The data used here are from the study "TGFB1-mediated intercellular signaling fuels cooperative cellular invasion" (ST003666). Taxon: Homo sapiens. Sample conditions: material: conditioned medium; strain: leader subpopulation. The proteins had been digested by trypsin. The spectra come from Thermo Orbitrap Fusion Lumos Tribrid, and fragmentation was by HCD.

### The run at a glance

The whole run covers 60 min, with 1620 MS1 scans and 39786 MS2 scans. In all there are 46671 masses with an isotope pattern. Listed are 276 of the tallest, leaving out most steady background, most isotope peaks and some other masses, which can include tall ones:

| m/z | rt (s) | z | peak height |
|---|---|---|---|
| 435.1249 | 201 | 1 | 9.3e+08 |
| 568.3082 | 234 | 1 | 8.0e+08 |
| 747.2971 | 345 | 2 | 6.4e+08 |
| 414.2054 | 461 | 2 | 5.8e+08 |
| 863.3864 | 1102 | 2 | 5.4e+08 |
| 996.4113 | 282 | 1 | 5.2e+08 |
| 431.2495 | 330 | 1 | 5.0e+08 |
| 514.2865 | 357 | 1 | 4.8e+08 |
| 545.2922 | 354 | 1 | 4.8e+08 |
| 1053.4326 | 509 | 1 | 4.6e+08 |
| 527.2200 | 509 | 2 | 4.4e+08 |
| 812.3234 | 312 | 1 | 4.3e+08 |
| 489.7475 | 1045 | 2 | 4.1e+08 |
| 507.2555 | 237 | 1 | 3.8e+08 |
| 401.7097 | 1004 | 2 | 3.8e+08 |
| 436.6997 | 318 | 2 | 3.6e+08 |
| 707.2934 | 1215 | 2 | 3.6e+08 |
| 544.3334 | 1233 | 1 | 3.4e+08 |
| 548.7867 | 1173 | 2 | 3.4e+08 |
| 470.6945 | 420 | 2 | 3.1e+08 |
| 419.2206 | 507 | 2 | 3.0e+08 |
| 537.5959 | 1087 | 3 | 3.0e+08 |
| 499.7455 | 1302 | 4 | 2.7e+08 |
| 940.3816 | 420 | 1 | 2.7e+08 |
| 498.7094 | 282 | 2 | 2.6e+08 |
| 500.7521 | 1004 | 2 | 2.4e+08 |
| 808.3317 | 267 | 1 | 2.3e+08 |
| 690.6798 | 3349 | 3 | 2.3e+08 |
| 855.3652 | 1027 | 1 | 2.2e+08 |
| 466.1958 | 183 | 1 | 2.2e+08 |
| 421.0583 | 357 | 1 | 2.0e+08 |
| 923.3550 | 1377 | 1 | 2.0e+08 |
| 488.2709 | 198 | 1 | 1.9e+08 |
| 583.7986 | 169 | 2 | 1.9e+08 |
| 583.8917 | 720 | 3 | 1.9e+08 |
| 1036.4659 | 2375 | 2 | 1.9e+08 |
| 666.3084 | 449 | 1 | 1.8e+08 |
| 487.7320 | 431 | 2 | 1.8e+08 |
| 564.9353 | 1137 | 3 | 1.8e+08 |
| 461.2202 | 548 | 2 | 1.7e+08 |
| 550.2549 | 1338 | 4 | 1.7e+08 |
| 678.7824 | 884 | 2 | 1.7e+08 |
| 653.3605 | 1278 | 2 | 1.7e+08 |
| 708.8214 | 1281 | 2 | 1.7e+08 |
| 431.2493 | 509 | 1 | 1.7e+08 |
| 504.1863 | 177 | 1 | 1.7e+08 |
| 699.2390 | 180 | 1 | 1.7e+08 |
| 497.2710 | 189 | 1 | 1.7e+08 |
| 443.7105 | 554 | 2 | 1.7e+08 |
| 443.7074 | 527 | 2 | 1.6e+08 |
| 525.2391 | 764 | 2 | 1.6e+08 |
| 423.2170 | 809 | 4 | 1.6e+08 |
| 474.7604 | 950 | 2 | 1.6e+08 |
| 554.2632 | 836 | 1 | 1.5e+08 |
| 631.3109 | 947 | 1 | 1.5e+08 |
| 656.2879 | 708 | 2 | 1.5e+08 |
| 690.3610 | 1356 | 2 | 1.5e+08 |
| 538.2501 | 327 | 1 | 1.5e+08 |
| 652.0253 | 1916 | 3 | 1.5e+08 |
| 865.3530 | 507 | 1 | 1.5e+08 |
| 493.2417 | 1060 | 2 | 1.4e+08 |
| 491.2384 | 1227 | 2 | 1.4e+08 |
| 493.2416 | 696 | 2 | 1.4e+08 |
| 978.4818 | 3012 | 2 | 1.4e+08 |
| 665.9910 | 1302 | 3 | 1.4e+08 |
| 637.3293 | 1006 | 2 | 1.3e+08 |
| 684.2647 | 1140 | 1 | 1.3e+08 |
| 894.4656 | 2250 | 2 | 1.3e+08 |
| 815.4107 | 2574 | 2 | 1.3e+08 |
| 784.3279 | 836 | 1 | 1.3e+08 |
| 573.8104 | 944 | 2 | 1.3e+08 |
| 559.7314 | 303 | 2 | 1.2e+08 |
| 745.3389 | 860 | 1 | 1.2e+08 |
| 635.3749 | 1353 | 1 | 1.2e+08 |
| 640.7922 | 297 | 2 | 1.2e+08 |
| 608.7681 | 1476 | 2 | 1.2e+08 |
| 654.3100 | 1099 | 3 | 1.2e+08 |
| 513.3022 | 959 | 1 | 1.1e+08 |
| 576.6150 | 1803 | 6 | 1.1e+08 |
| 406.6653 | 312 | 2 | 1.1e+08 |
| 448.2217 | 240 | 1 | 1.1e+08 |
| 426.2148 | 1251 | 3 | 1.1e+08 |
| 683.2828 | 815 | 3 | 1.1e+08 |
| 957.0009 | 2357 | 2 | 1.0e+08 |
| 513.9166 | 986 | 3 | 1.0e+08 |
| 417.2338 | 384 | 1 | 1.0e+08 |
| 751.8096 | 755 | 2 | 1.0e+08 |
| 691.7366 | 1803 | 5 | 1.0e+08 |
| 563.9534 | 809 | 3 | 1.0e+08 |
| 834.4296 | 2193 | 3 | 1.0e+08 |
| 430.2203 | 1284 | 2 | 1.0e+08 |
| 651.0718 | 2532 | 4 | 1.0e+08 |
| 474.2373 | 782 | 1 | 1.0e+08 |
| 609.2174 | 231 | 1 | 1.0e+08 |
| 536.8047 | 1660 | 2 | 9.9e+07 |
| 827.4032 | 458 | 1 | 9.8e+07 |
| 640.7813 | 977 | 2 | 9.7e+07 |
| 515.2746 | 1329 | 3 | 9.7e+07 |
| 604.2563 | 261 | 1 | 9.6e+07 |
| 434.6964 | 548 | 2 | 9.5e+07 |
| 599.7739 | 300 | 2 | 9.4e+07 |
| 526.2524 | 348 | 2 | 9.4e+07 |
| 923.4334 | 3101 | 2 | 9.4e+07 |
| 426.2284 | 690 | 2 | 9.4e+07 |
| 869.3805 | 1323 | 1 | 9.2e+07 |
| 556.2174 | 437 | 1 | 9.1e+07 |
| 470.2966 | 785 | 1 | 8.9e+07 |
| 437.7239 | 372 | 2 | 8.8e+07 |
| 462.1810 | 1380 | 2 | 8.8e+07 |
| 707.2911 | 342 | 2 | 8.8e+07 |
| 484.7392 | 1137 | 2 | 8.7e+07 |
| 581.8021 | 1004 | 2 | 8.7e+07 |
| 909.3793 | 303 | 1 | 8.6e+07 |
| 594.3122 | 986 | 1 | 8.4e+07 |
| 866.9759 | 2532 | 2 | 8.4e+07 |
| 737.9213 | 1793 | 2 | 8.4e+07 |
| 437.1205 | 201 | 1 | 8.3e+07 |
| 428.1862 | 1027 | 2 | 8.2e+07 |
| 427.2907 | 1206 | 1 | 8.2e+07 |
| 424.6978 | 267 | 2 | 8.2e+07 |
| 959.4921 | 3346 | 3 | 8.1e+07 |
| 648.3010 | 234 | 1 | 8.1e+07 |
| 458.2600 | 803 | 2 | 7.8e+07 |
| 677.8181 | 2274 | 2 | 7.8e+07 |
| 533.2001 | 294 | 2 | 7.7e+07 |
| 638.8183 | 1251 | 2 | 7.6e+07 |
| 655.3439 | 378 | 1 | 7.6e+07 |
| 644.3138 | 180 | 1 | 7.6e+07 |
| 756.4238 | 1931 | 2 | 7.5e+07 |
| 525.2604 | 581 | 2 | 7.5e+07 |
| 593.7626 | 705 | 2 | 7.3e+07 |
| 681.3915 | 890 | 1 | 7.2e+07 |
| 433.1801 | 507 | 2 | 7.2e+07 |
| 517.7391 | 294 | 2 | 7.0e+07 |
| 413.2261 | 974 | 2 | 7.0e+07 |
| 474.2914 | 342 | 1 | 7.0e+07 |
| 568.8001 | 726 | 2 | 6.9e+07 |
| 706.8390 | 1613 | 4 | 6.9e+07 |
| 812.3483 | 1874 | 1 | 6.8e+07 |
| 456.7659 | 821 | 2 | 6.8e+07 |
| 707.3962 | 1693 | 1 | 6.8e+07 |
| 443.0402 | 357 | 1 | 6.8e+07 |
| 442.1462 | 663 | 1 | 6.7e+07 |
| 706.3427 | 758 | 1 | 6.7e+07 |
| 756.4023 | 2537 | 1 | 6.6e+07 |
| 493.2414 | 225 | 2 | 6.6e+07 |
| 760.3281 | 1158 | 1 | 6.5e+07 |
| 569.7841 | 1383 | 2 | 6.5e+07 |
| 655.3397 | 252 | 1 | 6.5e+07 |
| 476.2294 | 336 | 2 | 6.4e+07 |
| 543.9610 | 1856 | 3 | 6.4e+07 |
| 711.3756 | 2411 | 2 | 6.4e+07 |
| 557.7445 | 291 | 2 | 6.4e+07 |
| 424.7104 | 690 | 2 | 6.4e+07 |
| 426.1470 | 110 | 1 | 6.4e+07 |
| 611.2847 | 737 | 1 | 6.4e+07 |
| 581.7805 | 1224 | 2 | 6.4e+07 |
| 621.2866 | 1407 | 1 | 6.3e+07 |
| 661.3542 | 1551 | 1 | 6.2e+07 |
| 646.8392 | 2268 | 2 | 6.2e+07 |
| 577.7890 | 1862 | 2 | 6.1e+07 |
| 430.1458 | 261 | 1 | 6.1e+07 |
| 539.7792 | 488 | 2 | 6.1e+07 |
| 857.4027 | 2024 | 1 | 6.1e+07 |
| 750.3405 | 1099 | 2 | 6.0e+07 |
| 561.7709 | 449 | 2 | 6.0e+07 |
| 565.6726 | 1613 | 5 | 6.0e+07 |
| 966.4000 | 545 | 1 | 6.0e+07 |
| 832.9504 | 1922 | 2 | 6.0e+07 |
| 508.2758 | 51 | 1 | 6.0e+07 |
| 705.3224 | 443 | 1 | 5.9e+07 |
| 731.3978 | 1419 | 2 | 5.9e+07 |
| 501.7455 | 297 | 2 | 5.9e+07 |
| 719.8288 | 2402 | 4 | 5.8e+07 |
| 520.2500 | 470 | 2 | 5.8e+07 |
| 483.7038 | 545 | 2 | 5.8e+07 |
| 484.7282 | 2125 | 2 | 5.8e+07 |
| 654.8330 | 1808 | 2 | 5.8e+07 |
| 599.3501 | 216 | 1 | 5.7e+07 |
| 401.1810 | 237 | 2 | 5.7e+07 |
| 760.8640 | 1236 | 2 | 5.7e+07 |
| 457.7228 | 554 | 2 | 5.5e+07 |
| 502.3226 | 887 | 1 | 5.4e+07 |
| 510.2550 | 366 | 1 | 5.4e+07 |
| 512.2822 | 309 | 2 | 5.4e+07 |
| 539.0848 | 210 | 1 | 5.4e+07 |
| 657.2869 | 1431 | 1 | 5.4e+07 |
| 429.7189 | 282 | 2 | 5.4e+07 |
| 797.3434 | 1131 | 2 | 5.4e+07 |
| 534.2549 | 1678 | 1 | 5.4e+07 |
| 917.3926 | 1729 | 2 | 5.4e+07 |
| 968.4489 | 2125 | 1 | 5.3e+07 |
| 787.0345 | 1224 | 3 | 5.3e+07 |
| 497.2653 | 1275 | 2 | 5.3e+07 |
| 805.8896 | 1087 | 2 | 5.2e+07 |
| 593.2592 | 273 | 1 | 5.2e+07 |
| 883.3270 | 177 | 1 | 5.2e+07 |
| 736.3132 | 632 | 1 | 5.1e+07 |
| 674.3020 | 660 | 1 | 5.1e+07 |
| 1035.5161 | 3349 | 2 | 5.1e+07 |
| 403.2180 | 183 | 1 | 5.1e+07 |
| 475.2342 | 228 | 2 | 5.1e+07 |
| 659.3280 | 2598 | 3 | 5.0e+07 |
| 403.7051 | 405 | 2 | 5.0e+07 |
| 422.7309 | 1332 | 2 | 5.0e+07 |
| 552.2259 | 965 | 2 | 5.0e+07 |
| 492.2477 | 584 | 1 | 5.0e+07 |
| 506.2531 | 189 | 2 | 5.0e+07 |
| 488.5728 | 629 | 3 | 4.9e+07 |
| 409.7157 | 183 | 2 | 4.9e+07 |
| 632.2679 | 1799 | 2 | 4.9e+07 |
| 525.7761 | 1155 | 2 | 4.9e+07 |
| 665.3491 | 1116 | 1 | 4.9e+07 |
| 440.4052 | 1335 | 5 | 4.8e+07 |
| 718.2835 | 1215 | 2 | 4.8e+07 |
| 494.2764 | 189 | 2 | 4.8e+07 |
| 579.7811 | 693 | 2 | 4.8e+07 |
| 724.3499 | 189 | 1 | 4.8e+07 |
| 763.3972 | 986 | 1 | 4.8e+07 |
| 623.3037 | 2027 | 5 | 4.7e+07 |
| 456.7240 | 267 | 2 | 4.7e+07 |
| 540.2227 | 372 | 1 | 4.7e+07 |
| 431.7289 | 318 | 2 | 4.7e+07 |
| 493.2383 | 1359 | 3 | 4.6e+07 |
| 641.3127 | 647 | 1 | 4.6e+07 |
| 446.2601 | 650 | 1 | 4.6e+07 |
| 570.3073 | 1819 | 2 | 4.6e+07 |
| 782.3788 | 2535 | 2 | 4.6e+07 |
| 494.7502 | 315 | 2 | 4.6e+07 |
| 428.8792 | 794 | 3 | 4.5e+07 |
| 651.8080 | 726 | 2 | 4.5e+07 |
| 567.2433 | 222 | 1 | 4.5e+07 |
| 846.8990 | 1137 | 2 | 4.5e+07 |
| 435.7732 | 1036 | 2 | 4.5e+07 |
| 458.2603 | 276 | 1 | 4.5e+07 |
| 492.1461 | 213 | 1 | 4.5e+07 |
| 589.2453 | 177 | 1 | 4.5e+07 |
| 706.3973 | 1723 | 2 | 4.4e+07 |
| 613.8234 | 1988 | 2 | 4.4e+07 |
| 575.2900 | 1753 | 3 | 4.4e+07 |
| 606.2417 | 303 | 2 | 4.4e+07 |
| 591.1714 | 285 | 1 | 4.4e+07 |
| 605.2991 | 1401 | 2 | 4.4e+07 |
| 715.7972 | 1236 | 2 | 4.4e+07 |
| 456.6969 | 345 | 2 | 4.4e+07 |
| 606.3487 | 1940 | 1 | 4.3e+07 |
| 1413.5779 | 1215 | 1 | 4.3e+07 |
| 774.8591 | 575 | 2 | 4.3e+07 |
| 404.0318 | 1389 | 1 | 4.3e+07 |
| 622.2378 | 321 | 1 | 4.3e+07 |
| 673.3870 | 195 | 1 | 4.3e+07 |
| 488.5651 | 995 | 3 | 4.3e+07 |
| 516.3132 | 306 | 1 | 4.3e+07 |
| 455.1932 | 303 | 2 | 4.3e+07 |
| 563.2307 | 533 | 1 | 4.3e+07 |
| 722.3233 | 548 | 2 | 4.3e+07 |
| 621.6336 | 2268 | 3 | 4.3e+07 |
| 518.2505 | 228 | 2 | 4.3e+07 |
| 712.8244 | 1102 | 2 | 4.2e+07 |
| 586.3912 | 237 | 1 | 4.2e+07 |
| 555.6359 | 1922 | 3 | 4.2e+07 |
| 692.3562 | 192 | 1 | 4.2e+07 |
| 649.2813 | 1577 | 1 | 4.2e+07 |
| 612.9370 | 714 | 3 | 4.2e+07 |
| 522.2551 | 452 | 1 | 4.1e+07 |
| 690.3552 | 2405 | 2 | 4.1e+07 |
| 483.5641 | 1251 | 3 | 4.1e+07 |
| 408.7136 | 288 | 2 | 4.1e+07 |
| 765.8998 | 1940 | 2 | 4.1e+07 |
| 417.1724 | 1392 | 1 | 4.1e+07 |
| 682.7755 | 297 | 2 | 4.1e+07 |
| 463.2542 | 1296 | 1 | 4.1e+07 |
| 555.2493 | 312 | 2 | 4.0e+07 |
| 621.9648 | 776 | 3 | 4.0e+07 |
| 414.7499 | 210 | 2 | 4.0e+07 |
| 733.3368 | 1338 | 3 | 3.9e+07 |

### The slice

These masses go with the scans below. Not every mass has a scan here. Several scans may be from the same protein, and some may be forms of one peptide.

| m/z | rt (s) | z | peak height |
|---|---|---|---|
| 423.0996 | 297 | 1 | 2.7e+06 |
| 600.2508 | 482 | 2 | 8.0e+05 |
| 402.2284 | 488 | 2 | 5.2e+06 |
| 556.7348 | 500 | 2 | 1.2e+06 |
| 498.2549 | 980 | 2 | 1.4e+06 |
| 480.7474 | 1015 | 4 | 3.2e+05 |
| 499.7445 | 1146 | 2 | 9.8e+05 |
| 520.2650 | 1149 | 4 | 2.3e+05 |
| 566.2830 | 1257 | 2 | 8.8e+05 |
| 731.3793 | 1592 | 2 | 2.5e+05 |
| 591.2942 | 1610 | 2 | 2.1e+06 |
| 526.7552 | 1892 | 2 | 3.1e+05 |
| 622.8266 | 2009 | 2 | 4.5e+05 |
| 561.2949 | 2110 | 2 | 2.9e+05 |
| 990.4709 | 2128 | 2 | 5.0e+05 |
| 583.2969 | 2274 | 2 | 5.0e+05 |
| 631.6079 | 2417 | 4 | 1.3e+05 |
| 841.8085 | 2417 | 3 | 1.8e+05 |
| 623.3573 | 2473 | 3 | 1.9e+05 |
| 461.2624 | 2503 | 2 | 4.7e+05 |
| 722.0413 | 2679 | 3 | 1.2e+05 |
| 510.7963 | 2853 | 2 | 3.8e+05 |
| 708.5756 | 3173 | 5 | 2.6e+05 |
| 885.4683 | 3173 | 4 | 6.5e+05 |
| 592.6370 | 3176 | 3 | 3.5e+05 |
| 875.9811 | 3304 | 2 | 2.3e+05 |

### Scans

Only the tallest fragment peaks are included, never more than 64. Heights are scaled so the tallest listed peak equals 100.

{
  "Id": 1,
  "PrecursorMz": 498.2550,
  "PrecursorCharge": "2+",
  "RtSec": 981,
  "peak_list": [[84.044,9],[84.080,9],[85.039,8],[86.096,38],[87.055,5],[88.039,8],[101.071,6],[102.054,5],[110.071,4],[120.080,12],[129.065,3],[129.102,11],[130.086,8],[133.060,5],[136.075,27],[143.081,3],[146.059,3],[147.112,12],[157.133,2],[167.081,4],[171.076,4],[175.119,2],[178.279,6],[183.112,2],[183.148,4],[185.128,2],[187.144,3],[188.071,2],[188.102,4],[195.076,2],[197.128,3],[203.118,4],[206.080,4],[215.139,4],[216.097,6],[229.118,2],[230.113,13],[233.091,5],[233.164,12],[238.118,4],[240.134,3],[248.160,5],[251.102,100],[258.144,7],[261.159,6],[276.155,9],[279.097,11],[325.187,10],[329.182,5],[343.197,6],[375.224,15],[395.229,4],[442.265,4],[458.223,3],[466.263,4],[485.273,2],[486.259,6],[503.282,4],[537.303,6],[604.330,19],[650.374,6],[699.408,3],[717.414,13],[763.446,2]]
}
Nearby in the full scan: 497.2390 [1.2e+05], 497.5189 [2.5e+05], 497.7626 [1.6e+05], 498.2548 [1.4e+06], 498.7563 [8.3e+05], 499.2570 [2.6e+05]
Suggested sequence: DYLTQVEK
Estimated probability: 0.99
Protein: Calcyclin-binding protein (CACYBP, Q9HB71)
Fragment matches:
84.044 → E-H2O immonium
84.080 → K-NH3 immonium
86.096 → L/I immonium
88.039 → a1
101.071 → Q immonium
102.054 → E immonium
129.102 → y1-H2O
130.086 → y1-NH3
136.075 → Y immonium
147.112 → y1
187.144 → int. LT-CO
197.128 → int. LT-H2O
215.139 → int. LT
229.118 → int. VE
230.113 → int. TQ
251.102 → a2
258.144 → y2-H2O
276.155 → y2
279.097 → b2
325.187 → int. LTQ-H2O
329.182 → int. TQV
343.197 → int. LTQ
375.224 → y3
442.265 → int. LTQV
458.223 → int. TQVE
485.273 → y4-H2O
486.259 → y4-NH3
503.282 → y4
604.330 → y5
699.408 → y6-H2O
717.414 → y6

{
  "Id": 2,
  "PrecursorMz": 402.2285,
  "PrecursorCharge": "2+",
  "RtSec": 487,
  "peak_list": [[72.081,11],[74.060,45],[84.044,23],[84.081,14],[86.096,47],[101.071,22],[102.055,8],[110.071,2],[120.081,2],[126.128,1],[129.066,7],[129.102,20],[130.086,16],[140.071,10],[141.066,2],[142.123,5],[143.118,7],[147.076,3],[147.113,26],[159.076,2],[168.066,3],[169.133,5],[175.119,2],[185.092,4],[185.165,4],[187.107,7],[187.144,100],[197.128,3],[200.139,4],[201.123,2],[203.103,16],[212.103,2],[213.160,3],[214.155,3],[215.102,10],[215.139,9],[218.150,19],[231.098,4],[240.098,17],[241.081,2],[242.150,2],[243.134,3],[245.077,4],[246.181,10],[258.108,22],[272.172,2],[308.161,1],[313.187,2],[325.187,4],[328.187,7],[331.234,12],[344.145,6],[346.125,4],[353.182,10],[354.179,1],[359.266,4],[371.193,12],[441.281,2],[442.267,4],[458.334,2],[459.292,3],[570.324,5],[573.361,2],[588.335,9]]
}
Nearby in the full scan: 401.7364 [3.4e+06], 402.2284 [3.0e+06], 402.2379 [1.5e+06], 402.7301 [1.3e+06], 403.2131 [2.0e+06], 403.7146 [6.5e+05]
Suggested sequence: TEDVLVK
Estimated probability: 0.60
Runners-up: ETDVVLK (0.05)
The evidence is split between these peptides.
Protein: Calsyntenin-1 (CLSTN1, O94985) (or a close relative), if the peptide is right
Fragment matches (best match):
72.081 → V immonium
74.060 → a1
84.044 → E-H2O immonium
84.081 → K-NH3 immonium
86.096 → L/I immonium
102.055 → E immonium
129.102 → y1-H2O
130.086 → y1-NH3
147.113 → y1
203.103 → a2
231.098 → b2
246.181 → y2
328.187 → int. DVL
344.145 → int. EDV
346.125 → b3
359.266 → y3
458.334 → y4
573.361 → y5

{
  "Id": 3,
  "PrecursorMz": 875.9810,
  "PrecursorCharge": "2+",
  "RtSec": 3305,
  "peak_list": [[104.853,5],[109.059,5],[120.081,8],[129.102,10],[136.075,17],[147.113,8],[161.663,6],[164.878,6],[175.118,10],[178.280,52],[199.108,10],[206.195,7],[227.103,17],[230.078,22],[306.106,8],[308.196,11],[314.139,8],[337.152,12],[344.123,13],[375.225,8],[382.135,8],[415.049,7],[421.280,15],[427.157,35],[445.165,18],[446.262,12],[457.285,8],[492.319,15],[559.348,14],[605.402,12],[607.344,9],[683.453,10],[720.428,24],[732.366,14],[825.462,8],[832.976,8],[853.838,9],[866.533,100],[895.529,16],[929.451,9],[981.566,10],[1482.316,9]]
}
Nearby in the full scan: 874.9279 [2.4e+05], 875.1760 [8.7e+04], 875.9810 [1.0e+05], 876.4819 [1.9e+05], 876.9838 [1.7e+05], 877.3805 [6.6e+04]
Suggested sequence: NDNTVLLDPPLIALDK
Estimated probability: 0.99
Protein: Calsyntenin-1 (CLSTN1, O94985)
Fragment matches:
129.102 → y1-H2O
147.113 → y1
230.078 → b2
308.196 → int. PPL
344.123 → b3
375.225 → y3
421.280 → int. PPLI
427.157 → b4-H2O
445.165 → b4
446.262 → y4
492.319 → int. PPLIA
559.348 → y5
605.402 → int. PPLIAL
866.533 → y8
981.566 → y9

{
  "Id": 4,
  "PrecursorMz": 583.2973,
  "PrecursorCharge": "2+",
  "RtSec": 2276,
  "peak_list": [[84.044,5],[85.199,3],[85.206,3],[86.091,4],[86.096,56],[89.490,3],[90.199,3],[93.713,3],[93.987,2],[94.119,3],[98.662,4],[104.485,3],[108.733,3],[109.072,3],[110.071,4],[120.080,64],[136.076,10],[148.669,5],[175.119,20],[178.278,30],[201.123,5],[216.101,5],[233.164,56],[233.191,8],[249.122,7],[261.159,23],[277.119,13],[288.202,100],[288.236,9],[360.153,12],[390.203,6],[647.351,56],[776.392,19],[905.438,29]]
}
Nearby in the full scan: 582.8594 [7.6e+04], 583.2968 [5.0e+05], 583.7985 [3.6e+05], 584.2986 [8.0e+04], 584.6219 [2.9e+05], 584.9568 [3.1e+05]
Suggested sequence: IFEEPFDIR
Estimated probability: 0.99
Protein: ATP-dependent 6-phosphofructokinase, platelet type (PFKP, Q01813)
Fragment matches:
84.044 → E-H2O immonium
86.096 → L/I immonium
120.080 → F immonium
175.119 → y1
233.164 → a2
249.122 → int. FE-CO
261.159 → b2
277.119 → int. FE
288.202 → y2
360.153 → int. PFD
390.203 → b3
647.351 → y5
776.392 → y6
905.438 → y7

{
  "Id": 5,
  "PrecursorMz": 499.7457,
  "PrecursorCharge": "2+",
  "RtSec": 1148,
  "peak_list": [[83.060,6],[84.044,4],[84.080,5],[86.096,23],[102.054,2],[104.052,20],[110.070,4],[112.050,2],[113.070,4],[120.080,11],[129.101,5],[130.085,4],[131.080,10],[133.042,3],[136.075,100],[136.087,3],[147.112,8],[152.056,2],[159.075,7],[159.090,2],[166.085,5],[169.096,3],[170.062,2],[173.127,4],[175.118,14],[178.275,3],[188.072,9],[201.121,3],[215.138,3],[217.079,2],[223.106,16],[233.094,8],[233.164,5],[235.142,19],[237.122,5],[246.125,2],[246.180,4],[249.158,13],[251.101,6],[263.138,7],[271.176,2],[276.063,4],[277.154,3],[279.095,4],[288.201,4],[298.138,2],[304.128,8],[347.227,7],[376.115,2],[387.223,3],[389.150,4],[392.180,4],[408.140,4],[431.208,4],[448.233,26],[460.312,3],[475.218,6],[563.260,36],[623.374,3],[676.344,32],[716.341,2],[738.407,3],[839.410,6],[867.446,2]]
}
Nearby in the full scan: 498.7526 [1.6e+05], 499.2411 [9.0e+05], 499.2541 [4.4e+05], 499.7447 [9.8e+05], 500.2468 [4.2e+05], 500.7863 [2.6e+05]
Suggested sequence: MEDYLTVK
Estimated probability: 0.95
Protein: Protein arginine N-methyltransferase 1 (PRMT1, Q99873)
Fragment matches:
84.044 → E-H2O immonium
84.080 → K-NH3 immonium
86.096 → L/I immonium
102.054 → E immonium
104.052 → M immonium
129.101 → y1-H2O
130.085 → y1-NH3
136.075 → Y immonium
147.112 → y1
233.094 → a2
246.180 → y2
347.227 → y3
376.115 → b3
392.180 → int. DYL
408.140 → int. EDY
460.312 → y4
623.374 → y5
738.407 → y6
867.446 → y7

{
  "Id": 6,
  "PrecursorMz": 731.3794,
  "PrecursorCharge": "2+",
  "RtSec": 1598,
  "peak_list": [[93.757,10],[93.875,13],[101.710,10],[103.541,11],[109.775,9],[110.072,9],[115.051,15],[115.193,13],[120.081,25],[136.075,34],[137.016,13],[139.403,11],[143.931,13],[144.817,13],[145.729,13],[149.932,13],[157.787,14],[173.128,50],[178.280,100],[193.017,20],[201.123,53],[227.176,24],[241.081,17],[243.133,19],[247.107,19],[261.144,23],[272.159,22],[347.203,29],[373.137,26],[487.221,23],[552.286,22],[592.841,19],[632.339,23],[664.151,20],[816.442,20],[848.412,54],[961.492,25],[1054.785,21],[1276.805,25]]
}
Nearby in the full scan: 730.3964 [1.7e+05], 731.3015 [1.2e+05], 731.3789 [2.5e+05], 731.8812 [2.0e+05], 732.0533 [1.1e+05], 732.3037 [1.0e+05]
Suggested sequence: TVATQLSEAVDATR
Estimated probability: 0.90
Protein: Perilipin-3 (PLIN3, O60664)
Fragment matches:
173.128 → a2
201.123 → b2
272.159 → b3
347.203 → y3
632.339 → y6
848.412 → y8
961.492 → y9

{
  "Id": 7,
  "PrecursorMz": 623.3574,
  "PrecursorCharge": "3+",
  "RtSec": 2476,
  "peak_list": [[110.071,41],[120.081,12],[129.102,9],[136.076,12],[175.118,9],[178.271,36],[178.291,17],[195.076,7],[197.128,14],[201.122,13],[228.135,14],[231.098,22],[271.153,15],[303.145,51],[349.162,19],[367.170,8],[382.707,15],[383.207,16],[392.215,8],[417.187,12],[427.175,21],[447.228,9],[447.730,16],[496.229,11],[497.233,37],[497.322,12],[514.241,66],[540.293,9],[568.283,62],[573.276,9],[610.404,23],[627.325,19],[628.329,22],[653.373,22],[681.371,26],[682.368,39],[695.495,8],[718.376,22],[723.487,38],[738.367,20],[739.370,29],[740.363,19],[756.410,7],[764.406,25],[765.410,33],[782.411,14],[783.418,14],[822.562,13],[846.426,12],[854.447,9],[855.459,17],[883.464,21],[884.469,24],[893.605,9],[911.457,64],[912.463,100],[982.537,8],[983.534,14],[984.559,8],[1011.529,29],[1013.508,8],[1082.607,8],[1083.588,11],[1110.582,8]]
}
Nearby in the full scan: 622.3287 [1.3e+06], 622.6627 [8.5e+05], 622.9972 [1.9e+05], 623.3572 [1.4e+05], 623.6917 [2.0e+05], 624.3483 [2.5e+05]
Suggested sequence: RLNIIIVAEGAIDTQNK
Estimated probability: 0.75
Protein: ATP-dependent 6-phosphofructokinase, platelet type (PFKP, Q01813), if the peptide is right
Fragment matches:
129.102 → y1-H2O
303.145 → y5 2+
497.322 → b4
610.404 → b5
695.495 → a6
718.376 → y6
723.487 → b6
822.562 → b7
846.426 → y8
893.605 → b8

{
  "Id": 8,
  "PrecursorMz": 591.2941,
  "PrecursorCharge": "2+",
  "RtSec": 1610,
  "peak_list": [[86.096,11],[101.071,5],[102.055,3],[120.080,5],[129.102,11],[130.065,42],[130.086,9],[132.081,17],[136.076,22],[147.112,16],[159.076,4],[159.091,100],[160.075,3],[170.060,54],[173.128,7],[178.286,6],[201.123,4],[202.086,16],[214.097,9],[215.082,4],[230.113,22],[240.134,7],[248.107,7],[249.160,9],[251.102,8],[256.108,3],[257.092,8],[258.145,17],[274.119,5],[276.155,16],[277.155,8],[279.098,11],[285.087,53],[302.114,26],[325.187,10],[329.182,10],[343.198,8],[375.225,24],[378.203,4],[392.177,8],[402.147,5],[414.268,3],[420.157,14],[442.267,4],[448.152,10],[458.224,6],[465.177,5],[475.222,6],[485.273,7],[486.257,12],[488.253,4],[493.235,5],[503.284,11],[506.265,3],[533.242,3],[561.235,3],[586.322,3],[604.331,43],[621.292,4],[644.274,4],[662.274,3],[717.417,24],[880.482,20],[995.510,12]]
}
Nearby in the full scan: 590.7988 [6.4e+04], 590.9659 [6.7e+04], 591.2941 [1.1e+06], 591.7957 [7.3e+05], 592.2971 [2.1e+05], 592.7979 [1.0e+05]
Compared with scan 1, this peptide measures about 186.08 Da heavier. Recurring here: scan 1's y1, y2, y3, y4, y5 and y6. Shifted by that mass: that scan's b2 to 465.177 (b3 here).
Suggested sequence: WDYLTQVEK
Estimated probability: 0.99
Protein: Calcyclin-binding protein (CACYBP, Q9HB71)
Fragment matches:
86.096 → L/I immonium
101.071 → Q immonium
102.055 → E immonium
129.102 → y1-H2O
130.086 → y1-NH3
136.076 → Y immonium
147.112 → y1
159.091 → W immonium
230.113 → int. TQ
249.160 → int. YL-CO
251.102 → int. DY-CO
258.145 → y2-H2O
274.119 → a2
276.155 → y2
277.155 → int. YL
279.098 → int. DY
302.114 → b2
325.187 → int. LTQ-H2O
329.182 → int. TQV
343.198 → int. LTQ
375.225 → y3
378.203 → int. YLT
442.267 → int. LTQV
458.224 → int. TQVE
465.177 → b3
485.273 → y4-H2O
486.257 → y4-NH3
503.284 → y4
506.265 → int. YLTQ
586.322 → y5-H2O
604.331 → y5
717.417 → y6
880.482 → y7
995.510 → y8

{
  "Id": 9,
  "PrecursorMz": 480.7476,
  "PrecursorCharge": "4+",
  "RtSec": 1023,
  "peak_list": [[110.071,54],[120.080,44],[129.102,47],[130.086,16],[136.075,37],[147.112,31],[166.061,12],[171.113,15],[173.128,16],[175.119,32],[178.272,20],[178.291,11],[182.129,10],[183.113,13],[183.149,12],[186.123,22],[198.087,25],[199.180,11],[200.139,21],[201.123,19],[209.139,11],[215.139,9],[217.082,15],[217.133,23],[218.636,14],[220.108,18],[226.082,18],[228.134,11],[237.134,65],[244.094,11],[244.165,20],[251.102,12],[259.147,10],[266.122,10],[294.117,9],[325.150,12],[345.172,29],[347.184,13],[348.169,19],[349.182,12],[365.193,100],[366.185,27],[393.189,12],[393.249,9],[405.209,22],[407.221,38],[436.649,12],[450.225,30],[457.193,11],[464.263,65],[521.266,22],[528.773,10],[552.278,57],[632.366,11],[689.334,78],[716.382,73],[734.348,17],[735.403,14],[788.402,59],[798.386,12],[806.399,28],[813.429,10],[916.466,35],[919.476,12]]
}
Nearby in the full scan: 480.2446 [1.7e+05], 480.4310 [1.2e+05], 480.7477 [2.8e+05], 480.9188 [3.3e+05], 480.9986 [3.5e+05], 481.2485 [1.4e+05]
Suggested sequence: VHQVPTENVQVHFTER
Estimated probability: 0.99
Protein: Calcyclin-binding protein (CACYBP, Q9HB71)
Fragment matches:
110.071 → H immonium
120.080 → F immonium
175.119 → y1
200.139 → int. QV-CO
209.139 → a2
226.082 → int. EN-H2O
228.134 → int. QV
237.134 → b2
244.094 → int. EN
266.122 → int. HQ
345.172 → y5 2+
347.184 → b3-H2O
348.169 → b3-NH3
365.193 → b3
405.209 → y3
450.225 → y7-NH3 2+
464.263 → b4
552.278 → y4
689.334 → y5
788.402 → y6
916.466 → y7

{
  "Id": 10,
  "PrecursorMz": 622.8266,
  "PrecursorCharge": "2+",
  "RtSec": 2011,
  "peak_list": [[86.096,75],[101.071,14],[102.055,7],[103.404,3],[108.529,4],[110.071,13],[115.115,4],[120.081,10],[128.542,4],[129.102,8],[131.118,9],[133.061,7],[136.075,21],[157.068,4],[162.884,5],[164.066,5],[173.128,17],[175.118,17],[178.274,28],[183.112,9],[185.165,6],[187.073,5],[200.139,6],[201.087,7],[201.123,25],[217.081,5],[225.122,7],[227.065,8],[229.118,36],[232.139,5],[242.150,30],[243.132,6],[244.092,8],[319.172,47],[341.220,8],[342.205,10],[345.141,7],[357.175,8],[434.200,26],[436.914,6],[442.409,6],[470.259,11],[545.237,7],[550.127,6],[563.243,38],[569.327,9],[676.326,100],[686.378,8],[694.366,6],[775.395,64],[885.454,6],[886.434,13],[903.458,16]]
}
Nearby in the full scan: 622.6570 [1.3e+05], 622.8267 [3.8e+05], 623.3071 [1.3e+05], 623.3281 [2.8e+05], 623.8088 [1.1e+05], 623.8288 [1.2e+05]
Suggested sequence: LDLQVLEDSGR
Estimated probability: 0.99
Protein: Calsyntenin-1 (CLSTN1, O94985)
Fragment matches:
86.096 → L/I immonium
101.071 → Q immonium
102.055 → E immonium
175.118 → y1
201.123 → a2
225.122 → int. LE-H2O
229.118 → b2
232.139 → y2
242.150 → int. LQ
243.132 → int. LE
319.172 → y3
341.220 → int. LQV
342.205 → b3
357.175 → int. DLQ
434.200 → y4
470.259 → b4
545.237 → y5-H2O
563.243 → y5
569.327 → b5
676.326 → y6
775.395 → y7
885.454 → y8-H2O
886.434 → y8-NH3
903.458 → y8

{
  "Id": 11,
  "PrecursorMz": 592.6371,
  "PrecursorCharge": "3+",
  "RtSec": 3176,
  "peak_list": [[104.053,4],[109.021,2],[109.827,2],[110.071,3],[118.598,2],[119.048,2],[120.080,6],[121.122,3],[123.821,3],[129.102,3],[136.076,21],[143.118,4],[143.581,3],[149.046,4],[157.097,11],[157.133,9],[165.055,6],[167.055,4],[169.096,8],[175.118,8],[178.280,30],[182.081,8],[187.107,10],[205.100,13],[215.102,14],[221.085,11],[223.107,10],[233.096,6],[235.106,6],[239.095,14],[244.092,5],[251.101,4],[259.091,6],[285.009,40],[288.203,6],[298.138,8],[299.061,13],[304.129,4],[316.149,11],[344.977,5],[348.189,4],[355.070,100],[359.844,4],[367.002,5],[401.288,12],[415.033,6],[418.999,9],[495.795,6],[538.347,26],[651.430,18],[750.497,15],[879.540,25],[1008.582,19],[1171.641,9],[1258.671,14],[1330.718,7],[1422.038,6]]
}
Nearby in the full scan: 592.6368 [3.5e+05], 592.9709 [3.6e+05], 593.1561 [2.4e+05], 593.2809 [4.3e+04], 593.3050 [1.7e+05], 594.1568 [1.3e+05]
Suggested sequence: VDTMASYEEVLHLLR
Estimated probability: 0.99
Protein: Calsyntenin-1 (CLSTN1, O94985)
Fragment matches:
104.053 → M immonium
110.071 → H immonium
136.076 → Y immonium
175.118 → y1
187.107 → a2
215.102 → b2
288.203 → y2
298.138 → b3-H2O
316.149 → b3
401.288 → y3
495.795 → y8-H2O 2+
538.347 → y4
651.430 → y5
750.497 → y6
879.540 → y7
1008.582 → y8
1171.641 → y9
1258.671 → y10

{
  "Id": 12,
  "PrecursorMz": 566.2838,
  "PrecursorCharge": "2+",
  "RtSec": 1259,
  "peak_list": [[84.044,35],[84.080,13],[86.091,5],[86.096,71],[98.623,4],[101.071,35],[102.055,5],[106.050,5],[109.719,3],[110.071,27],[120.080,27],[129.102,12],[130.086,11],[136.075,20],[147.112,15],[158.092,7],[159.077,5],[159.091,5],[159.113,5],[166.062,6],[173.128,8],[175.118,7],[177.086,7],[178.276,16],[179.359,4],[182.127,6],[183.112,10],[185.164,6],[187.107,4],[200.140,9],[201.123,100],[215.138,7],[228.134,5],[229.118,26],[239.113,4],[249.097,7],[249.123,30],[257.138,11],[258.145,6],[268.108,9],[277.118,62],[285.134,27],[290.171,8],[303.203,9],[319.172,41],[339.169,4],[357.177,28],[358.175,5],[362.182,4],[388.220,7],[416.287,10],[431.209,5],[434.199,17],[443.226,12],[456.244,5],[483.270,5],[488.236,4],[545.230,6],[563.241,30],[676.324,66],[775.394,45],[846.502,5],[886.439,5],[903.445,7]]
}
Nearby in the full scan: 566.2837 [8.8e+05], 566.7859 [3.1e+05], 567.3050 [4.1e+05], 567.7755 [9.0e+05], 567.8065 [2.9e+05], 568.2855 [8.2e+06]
Compared with scan 10, the neutral mass is about 113.09 Da lighter. The peaks in common include scan 10's y1, y3, y4, y5, y6, y7 and y8. Shifted by that mass: scan 10's b3 to 229.118 (b2 here), b4 to 357.177 (b3 here), b5 to 456.244 (b4 here).
Suggested sequence: DLQVLEDSGR
Estimated probability: 0.99
Protein: Calsyntenin-1 (CLSTN1, O94985)
Fragment matches:
84.044 → E-H2O immonium
86.096 → L/I immonium
101.071 → Q immonium
102.055 → E immonium
158.092 → y1-NH3
175.118 → y1
200.140 → int. QV-CO
201.123 → a2
228.134 → int. QV
229.118 → b2
319.172 → y3
339.169 → b3-H2O
357.177 → b3
434.199 → y4
443.226 → y8-H2O 2+
456.244 → b4
545.230 → y5-H2O
563.241 → y5
676.324 → y6
775.394 → y7
903.445 → y8

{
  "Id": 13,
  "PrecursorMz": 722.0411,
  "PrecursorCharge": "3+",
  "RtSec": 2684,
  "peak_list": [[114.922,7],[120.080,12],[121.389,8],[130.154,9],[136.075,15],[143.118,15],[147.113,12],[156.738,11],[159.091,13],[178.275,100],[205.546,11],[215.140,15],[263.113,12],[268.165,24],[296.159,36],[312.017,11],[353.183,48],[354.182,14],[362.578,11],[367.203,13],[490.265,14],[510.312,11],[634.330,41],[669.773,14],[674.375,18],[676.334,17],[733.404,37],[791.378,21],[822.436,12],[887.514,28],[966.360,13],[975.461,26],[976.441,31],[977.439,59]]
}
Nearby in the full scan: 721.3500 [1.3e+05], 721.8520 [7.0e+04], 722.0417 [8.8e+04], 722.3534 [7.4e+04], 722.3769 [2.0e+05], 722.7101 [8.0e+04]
Suggested sequence: AHPSQLVLTLEGEDLGELDK
Estimated probability: 0.90
Protein: Calsyntenin-1 (CLSTN1, O94985)
Fragment matches:
147.113 → y1
367.203 → b7 2+
634.330 → b6
674.375 → y6
733.404 → b7
822.436 → y15 2+
975.461 → y9

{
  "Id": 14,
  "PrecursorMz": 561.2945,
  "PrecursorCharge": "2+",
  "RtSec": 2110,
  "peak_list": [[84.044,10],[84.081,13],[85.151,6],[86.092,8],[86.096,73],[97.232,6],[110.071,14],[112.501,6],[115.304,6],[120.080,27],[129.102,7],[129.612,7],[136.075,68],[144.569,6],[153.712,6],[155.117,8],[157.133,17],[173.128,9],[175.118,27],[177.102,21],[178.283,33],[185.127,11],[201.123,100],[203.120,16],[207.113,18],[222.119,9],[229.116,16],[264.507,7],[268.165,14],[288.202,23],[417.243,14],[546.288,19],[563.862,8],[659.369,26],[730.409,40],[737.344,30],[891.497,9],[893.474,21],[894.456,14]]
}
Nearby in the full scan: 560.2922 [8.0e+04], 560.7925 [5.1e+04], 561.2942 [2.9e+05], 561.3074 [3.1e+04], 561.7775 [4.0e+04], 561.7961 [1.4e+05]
Suggested sequence: DIYAIEELR
Estimated probability: 0.99
Protein: Alanine--tRNA ligase, cytoplasmic (AARS1, P49588)
Fragment matches:
84.044 → E-H2O immonium
86.096 → L/I immonium
136.075 → Y immonium
157.133 → int. AI-CO
175.118 → y1
185.127 → int. AI
201.123 → a2
229.116 → b2
288.202 → y2
417.243 → y3
546.288 → y4
659.369 → y5
730.409 → y6
893.474 → y7

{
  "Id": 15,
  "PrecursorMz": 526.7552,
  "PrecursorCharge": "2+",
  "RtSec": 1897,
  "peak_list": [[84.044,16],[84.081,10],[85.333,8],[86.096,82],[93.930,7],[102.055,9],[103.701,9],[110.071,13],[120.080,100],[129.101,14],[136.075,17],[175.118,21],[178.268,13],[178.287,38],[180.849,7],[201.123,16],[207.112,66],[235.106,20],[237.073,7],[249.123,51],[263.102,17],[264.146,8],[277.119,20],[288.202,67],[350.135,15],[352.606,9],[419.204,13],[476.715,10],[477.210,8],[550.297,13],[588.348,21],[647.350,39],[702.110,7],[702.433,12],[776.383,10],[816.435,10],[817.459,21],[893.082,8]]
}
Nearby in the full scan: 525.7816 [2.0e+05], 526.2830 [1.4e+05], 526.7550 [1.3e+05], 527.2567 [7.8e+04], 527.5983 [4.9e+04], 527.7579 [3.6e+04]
Against scan 4, the neutral mass is about 113.08 Da lighter. The peaks in common include that scan's y1, y2, y5 and y6. Shifted by that mass: that scan's b3 to 277.119 (b2 here).
Suggested sequence: FEEPFDIR
Estimated probability: 0.99
Protein: ATP-dependent 6-phosphofructokinase, platelet type (PFKP, Q01813)
Fragment matches:
84.044 → E-H2O immonium
86.096 → L/I immonium
102.055 → E immonium
120.080 → F immonium
175.118 → y1
235.106 → int. FD-CO
249.123 → a2
263.102 → int. FD
277.119 → b2
288.202 → y2
550.297 → y4
647.350 → y5
776.383 → y6

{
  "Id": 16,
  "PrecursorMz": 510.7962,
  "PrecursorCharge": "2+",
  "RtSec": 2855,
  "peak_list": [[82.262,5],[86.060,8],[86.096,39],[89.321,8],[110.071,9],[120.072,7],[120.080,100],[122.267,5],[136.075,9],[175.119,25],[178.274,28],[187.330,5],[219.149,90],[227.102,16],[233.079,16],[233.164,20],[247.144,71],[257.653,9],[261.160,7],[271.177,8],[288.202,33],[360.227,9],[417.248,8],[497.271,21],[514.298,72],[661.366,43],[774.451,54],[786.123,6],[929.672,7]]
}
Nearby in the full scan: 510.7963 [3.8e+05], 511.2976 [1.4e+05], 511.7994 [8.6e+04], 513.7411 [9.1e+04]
Suggested sequence: VFLFPELR
Estimated probability: 0.99
Protein: Calsyntenin-1 (CLSTN1, O94985)
Fragment matches:
86.096 → L/I immonium
120.080 → F immonium
175.119 → y1
219.149 → a2
227.102 → int. PE
233.164 → int. FL-CO
247.144 → b2
257.653 → y4 2+
261.160 → int. FL
271.177 → y2-NH3
288.202 → y2
360.227 → b3
417.248 → y3
497.271 → y4-NH3
514.298 → y4
661.366 → y5
774.451 → y6

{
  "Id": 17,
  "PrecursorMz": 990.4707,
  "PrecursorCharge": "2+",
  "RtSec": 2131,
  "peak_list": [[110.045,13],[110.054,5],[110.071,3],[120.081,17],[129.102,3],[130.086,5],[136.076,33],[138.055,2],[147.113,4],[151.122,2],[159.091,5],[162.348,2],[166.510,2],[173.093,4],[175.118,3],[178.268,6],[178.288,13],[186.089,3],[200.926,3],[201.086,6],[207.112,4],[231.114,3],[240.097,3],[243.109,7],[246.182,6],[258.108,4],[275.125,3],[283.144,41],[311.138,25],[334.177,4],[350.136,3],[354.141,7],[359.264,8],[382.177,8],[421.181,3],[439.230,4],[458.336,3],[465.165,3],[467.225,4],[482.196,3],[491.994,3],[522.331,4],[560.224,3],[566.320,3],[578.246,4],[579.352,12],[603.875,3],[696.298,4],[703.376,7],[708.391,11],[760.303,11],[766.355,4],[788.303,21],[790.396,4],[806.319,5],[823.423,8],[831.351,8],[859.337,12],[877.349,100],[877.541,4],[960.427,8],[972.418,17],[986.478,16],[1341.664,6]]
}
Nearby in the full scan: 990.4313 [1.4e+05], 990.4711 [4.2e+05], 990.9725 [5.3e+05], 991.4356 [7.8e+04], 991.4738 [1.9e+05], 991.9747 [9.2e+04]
Suggested sequence: FYAEQGGQIYDEGYLVK
Estimated probability: 0.99
Protein: Alanine--tRNA ligase, cytoplasmic (AARS1, P49588)
Fragment matches:
120.081 → F immonium
129.102 → y1-H2O
130.086 → y1-NH3
136.076 → Y immonium
147.113 → y1
243.109 → int. QGG
246.182 → y2
283.144 → a2
311.138 → b2
334.177 → int. GYL
350.136 → int. EGY
359.264 → y3
382.177 → b3
522.331 → y4
579.352 → y5
696.298 → b6
708.391 → y6
823.423 → y7
986.478 → y8
1341.664 → y12

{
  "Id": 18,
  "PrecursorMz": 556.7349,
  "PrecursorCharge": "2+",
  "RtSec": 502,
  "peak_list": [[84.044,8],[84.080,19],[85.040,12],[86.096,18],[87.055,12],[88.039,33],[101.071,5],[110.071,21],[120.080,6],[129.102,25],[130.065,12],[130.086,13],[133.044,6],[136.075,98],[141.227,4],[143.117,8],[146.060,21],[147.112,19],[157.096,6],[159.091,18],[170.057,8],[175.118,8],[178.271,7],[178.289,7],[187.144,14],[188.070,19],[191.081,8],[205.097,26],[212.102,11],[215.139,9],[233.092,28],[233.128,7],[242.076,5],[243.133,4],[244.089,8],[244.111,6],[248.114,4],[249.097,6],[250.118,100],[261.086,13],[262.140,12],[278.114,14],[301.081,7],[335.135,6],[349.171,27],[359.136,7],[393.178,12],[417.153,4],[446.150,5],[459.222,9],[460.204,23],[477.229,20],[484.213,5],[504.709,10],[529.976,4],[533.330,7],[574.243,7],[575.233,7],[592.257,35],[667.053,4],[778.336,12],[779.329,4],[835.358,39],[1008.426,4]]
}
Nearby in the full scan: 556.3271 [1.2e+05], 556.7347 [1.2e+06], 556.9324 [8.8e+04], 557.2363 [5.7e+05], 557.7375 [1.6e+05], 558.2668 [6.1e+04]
Suggested sequence: NYGWDQSDK
Estimated probability: 0.99
Protein: Calcyclin-binding protein (CACYBP, Q9HB71)
Fragment matches:
84.044 → Q-NH3 immonium
84.080 → K-NH3 immonium
87.055 → a1
88.039 → D immonium
101.071 → Q immonium
129.102 → y1-H2O
130.086 → y1-NH3
136.075 → Y immonium
147.112 → y1
159.091 → W immonium
250.118 → a2
261.086 → b2-NH3
262.140 → y2
278.114 → b2
335.135 → b3
349.171 → y3
359.136 → int. GWD
446.150 → int. DQSD
459.222 → y4-H2O
460.204 → y4-NH3
477.229 → y4
574.243 → y5-H2O
575.233 → y5-NH3
592.257 → y5
778.336 → y6
835.358 → y7

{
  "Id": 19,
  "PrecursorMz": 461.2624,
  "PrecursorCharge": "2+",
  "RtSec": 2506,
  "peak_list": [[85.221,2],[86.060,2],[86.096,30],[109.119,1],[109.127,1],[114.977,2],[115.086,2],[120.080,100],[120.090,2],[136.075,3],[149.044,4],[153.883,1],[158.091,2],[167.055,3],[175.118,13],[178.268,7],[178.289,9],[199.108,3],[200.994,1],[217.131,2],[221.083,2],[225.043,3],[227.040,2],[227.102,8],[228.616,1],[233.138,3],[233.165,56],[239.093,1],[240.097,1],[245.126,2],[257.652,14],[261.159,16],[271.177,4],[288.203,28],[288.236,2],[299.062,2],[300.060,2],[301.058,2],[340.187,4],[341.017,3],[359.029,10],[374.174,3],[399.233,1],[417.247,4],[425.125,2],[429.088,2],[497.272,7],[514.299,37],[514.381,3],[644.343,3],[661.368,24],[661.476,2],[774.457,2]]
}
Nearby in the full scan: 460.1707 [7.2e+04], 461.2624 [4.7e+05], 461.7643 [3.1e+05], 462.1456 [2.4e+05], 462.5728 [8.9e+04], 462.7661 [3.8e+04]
Compared with scan 16, the neutral mass is about 99.07 Da lighter. The peaks in common include scan 16's y1, y2, y3, y4, y4 2+, y5 and y6. Shifted by that mass: that scan's b3 to 261.159 (b2 here).
Suggested sequence: FLFPELR
Estimated probability: 0.99
Protein: Calsyntenin-1 (CLSTN1, O94985)
Fragment matches:
86.096 → L/I immonium
120.080 → F immonium
158.091 → y1-NH3
175.118 → y1
199.108 → int. PE-CO
227.102 → int. PE
233.165 → a2
257.652 → y4 2+
261.159 → b2
271.177 → y2-NH3
288.203 → y2
340.187 → int. PEL
374.174 → int. FPE
399.233 → y3-H2O
417.247 → y3
497.272 → y4-NH3
514.299 → y4
644.343 → y5-NH3
661.368 → y5
774.457 → y6

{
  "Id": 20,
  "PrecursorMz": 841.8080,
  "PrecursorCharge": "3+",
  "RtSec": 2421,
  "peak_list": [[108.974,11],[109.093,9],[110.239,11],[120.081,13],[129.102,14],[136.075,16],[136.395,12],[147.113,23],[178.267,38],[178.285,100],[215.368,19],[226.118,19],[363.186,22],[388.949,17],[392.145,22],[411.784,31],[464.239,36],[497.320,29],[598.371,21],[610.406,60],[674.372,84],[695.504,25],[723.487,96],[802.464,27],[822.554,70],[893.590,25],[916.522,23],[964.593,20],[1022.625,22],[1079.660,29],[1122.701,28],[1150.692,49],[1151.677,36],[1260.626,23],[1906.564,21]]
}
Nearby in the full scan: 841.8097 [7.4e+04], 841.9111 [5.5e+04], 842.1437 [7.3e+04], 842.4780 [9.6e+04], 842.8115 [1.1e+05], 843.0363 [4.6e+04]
Suggested sequence: RLNIIIVAEGAIDTQNKPITSEK
Estimated probability: 0.99
Protein: ATP-dependent 6-phosphofructokinase, platelet type (PFKP, Q01813)
Fragment matches:
129.102 → y1-H2O
147.113 → y1
363.186 → y3
411.784 → b7 2+
464.239 → y4
497.320 → b4
610.406 → b5
674.372 → y6
723.487 → b6
802.464 → y7
822.554 → b7
893.590 → b8
916.522 → y8
1022.625 → b9
1079.660 → b10
1122.701 → a11
1150.692 → b11
1260.626 → y11

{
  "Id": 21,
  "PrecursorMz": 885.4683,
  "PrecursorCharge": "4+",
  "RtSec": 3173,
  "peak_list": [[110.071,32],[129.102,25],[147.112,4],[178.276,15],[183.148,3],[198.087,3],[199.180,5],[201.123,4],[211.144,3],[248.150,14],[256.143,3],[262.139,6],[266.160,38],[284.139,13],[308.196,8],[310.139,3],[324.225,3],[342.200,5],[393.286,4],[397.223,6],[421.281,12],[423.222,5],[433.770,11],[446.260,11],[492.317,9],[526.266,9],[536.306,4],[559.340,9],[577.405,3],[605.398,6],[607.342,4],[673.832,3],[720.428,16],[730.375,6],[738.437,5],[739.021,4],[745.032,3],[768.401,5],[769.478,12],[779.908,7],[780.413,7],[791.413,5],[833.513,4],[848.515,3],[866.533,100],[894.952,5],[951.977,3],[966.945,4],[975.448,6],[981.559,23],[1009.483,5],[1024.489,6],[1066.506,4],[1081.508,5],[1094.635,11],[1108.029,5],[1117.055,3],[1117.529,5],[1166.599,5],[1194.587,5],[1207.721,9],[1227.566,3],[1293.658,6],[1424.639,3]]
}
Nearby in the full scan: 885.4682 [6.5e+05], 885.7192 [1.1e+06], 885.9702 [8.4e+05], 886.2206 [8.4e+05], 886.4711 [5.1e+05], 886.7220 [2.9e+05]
Compared with scan 3, this peptide measures about 1787.90 Da heavier. Recurring here: that scan's y1, y4, y5, y8 and y9.
Suggested sequence: HKPWLEPTYHGIVTENDNTVLLDPPLIALDK
Estimated probability: 0.99
Protein: Calsyntenin-1 (CLSTN1, O94985)
Fragment matches:
110.071 → H immonium
129.102 → y1-H2O
147.112 → y1
183.148 → int. PL-CO
201.123 → int. VT
211.144 → int. PL
248.150 → b2-H2O
256.143 → int. PW-CO
262.139 → y2
266.160 → b2
284.139 → int. PW
308.196 → int. PPL
310.139 → int. DPP
324.225 → int. PLI
342.200 → int. LLD
397.223 → int. PWL
421.281 → int. PPLI
423.222 → int. LDPP
433.770 → y8 2+
446.260 → y4
492.317 → int. PPLIA
526.266 → int. PWLE
559.340 → y5
605.398 → int. PPLIAL
673.832 → b11 2+
730.375 → b12 2+
745.032 → b19 3+
769.478 → y7
779.908 → b13 2+
780.413 → b13 2+ isotope
791.413 → b6
848.515 → y8-H2O
866.533 → y8
894.952 → b15 2+
951.977 → b16 2+
981.559 → y9
1009.483 → b17 2+
1066.506 → b18 2+
1094.635 → y10
1108.029 → b19-H2O 2+
1207.721 → y11

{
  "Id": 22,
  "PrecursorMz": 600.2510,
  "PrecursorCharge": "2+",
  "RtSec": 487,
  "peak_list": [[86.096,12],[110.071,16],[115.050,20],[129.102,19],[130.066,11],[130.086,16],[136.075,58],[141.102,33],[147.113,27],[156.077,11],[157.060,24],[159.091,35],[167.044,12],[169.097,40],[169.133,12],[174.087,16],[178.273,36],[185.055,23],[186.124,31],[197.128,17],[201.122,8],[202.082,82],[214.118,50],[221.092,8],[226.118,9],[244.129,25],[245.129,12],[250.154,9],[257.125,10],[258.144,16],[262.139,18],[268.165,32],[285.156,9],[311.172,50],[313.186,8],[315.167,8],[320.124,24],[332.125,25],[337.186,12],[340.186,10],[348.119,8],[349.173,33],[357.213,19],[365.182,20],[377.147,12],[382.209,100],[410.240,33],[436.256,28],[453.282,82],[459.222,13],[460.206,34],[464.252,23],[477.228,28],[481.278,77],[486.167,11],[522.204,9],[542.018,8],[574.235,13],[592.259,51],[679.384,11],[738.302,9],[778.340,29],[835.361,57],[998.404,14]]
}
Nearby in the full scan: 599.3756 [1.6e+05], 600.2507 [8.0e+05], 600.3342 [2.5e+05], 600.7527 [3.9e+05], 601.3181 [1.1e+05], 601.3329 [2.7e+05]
Relative to scan 18, this peptide measures about 87.03 Da heavier. Recurring here: scan 18's y1, y2, y3, y4, y5, y6 and y7.
Suggested sequence: SNYGWDQSDK
Estimated probability: 0.99
Protein: Calcyclin-binding protein (CACYBP, Q9HB71)
Fragment matches:
129.102 → y1-H2O
130.086 → y1-NH3
136.075 → Y immonium
147.113 → y1
159.091 → W immonium
174.087 → a2
185.055 → b2-NH3
202.082 → b2
244.129 → y2-H2O
262.139 → y2
348.119 → b3-NH3
349.173 → y3
459.222 → y4-H2O
460.206 → y4-NH3
477.228 → y4
592.259 → y5
778.340 → y6
835.361 → y7

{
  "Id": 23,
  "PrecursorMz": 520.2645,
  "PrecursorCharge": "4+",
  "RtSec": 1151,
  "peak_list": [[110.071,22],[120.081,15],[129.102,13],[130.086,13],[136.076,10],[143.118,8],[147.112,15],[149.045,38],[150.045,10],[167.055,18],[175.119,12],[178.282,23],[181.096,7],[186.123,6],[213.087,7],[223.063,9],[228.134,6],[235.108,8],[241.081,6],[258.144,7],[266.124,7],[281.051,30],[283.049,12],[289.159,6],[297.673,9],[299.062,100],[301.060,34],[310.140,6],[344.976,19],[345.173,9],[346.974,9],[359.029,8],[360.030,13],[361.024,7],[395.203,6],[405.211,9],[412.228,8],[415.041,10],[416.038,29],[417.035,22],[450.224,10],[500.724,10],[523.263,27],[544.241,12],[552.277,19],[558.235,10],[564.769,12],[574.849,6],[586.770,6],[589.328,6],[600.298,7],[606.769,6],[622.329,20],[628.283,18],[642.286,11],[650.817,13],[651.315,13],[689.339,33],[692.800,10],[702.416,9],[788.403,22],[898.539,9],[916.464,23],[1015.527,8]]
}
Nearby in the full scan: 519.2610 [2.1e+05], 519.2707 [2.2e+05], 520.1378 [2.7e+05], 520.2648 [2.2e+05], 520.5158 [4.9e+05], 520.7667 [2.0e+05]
Relative to scan 9, the neutral mass is about 158.07 Da heavier. The peaks in common include scan 9's y1, y3, y4, y5, y5 2+, y6 and y7. Moved by the same mass: scan 9's b2 to 395.203 (b4 here), b3 to 523.263 (b5 here), b4 to 622.329 (b6 here).
Suggested sequence: TGVHQVPTENVQVHFTER
Estimated probability: 0.99
Protein: Calcyclin-binding protein (CACYBP, Q9HB71)
Fragment matches:
110.071 → H immonium
120.081 → F immonium
175.119 → y1
258.144 → b3
345.173 → y5 2+
395.203 → b4
405.211 → y3
450.224 → y7-NH3 2+
523.263 → b5
552.277 → y4
622.329 → b6
689.339 → y5
788.403 → y6
916.464 → y7
1015.527 → y8

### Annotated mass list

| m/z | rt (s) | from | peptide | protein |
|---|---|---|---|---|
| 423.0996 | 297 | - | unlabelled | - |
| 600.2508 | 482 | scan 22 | SNYGWDQSDK | CACYBP |
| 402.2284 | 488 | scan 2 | TEDVLVK (uncertain) | CLSTN1 (or a close relative), if the peptide is right |
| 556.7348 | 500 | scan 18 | NYGWDQSDK | CACYBP |
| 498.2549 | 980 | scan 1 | DYLTQVEK | CACYBP |
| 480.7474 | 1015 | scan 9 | VHQVPTENVQVHFTER | CACYBP |
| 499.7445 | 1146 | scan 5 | MEDYLTVK | PRMT1 |
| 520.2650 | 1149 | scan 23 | TGVHQVPTENVQVHFTER | CACYBP |
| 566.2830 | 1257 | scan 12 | DLQVLEDSGR | CLSTN1 |
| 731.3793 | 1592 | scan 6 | TVATQLSEAVDATR | PLIN3 |
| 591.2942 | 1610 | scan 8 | WDYLTQVEK | CACYBP |
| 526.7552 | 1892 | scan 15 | FEEPFDIR | PFKP |
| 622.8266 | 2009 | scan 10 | LDLQVLEDSGR | CLSTN1 |
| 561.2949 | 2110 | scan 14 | DIYAIEELR | AARS1 |
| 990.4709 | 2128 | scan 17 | FYAEQGGQIYDEGYLVK | AARS1 |
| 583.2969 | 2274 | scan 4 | IFEEPFDIR | PFKP |
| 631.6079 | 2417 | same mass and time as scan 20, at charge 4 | RLNIIIVAEGAIDTQNKPITSEK | PFKP |
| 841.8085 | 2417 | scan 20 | RLNIIIVAEGAIDTQNKPITSEK | PFKP |
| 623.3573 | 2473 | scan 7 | RLNIIIVAEGAIDTQNK (uncertain) | PFKP, if the peptide is right |
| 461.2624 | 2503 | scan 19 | FLFPELR | CLSTN1 |
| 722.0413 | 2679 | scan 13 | AHPSQLVLTLEGEDLGELDK | CLSTN1 |
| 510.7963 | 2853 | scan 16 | VFLFPELR | CLSTN1 |
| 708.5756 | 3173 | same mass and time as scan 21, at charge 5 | HKPWLEPTYHGIVTENDNTVLLDPPLIALDK | CLSTN1 |
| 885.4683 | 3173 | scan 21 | HKPWLEPTYHGIVTENDNTVLLDPPLIALDK | CLSTN1 |
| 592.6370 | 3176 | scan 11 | VDTMASYEEVLHLLR | CLSTN1 |
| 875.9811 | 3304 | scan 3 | NDNTVLLDPPLIALDK | CLSTN1 |

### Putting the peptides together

- Scans 1, 8, 9, 18, 22 and 23: 6 peptides of Calcyclin-binding protein (CACYBP, Q9HB71). These scans cover residues 76-85, 94-111 and 163-171 of its 228 residues.
- Scans 3, 10, 11, 12, 13, 16, 19 and 21: 8 peptides of Calsyntenin-1 (CLSTN1, O94985). These scans cover residues 34-64, 565-575, 581-600, 676-683 and 762-776 of its 981 residues. Scan 2 may belong here too.
- Scans 4, 15 and 20: 3 peptides of ATP-dependent 6-phosphofructokinase, platelet type (PFKP, Q01813). These scans cover residues 265-287 and 605-613 of its 784 residues. Scan 7 may belong here too.
- Scans 14 and 17: 2 peptides of Alanine--tRNA ligase, cytoplasmic (AARS1, P49588). These scans cover residues 466-474 and 534-550 of its 968 residues.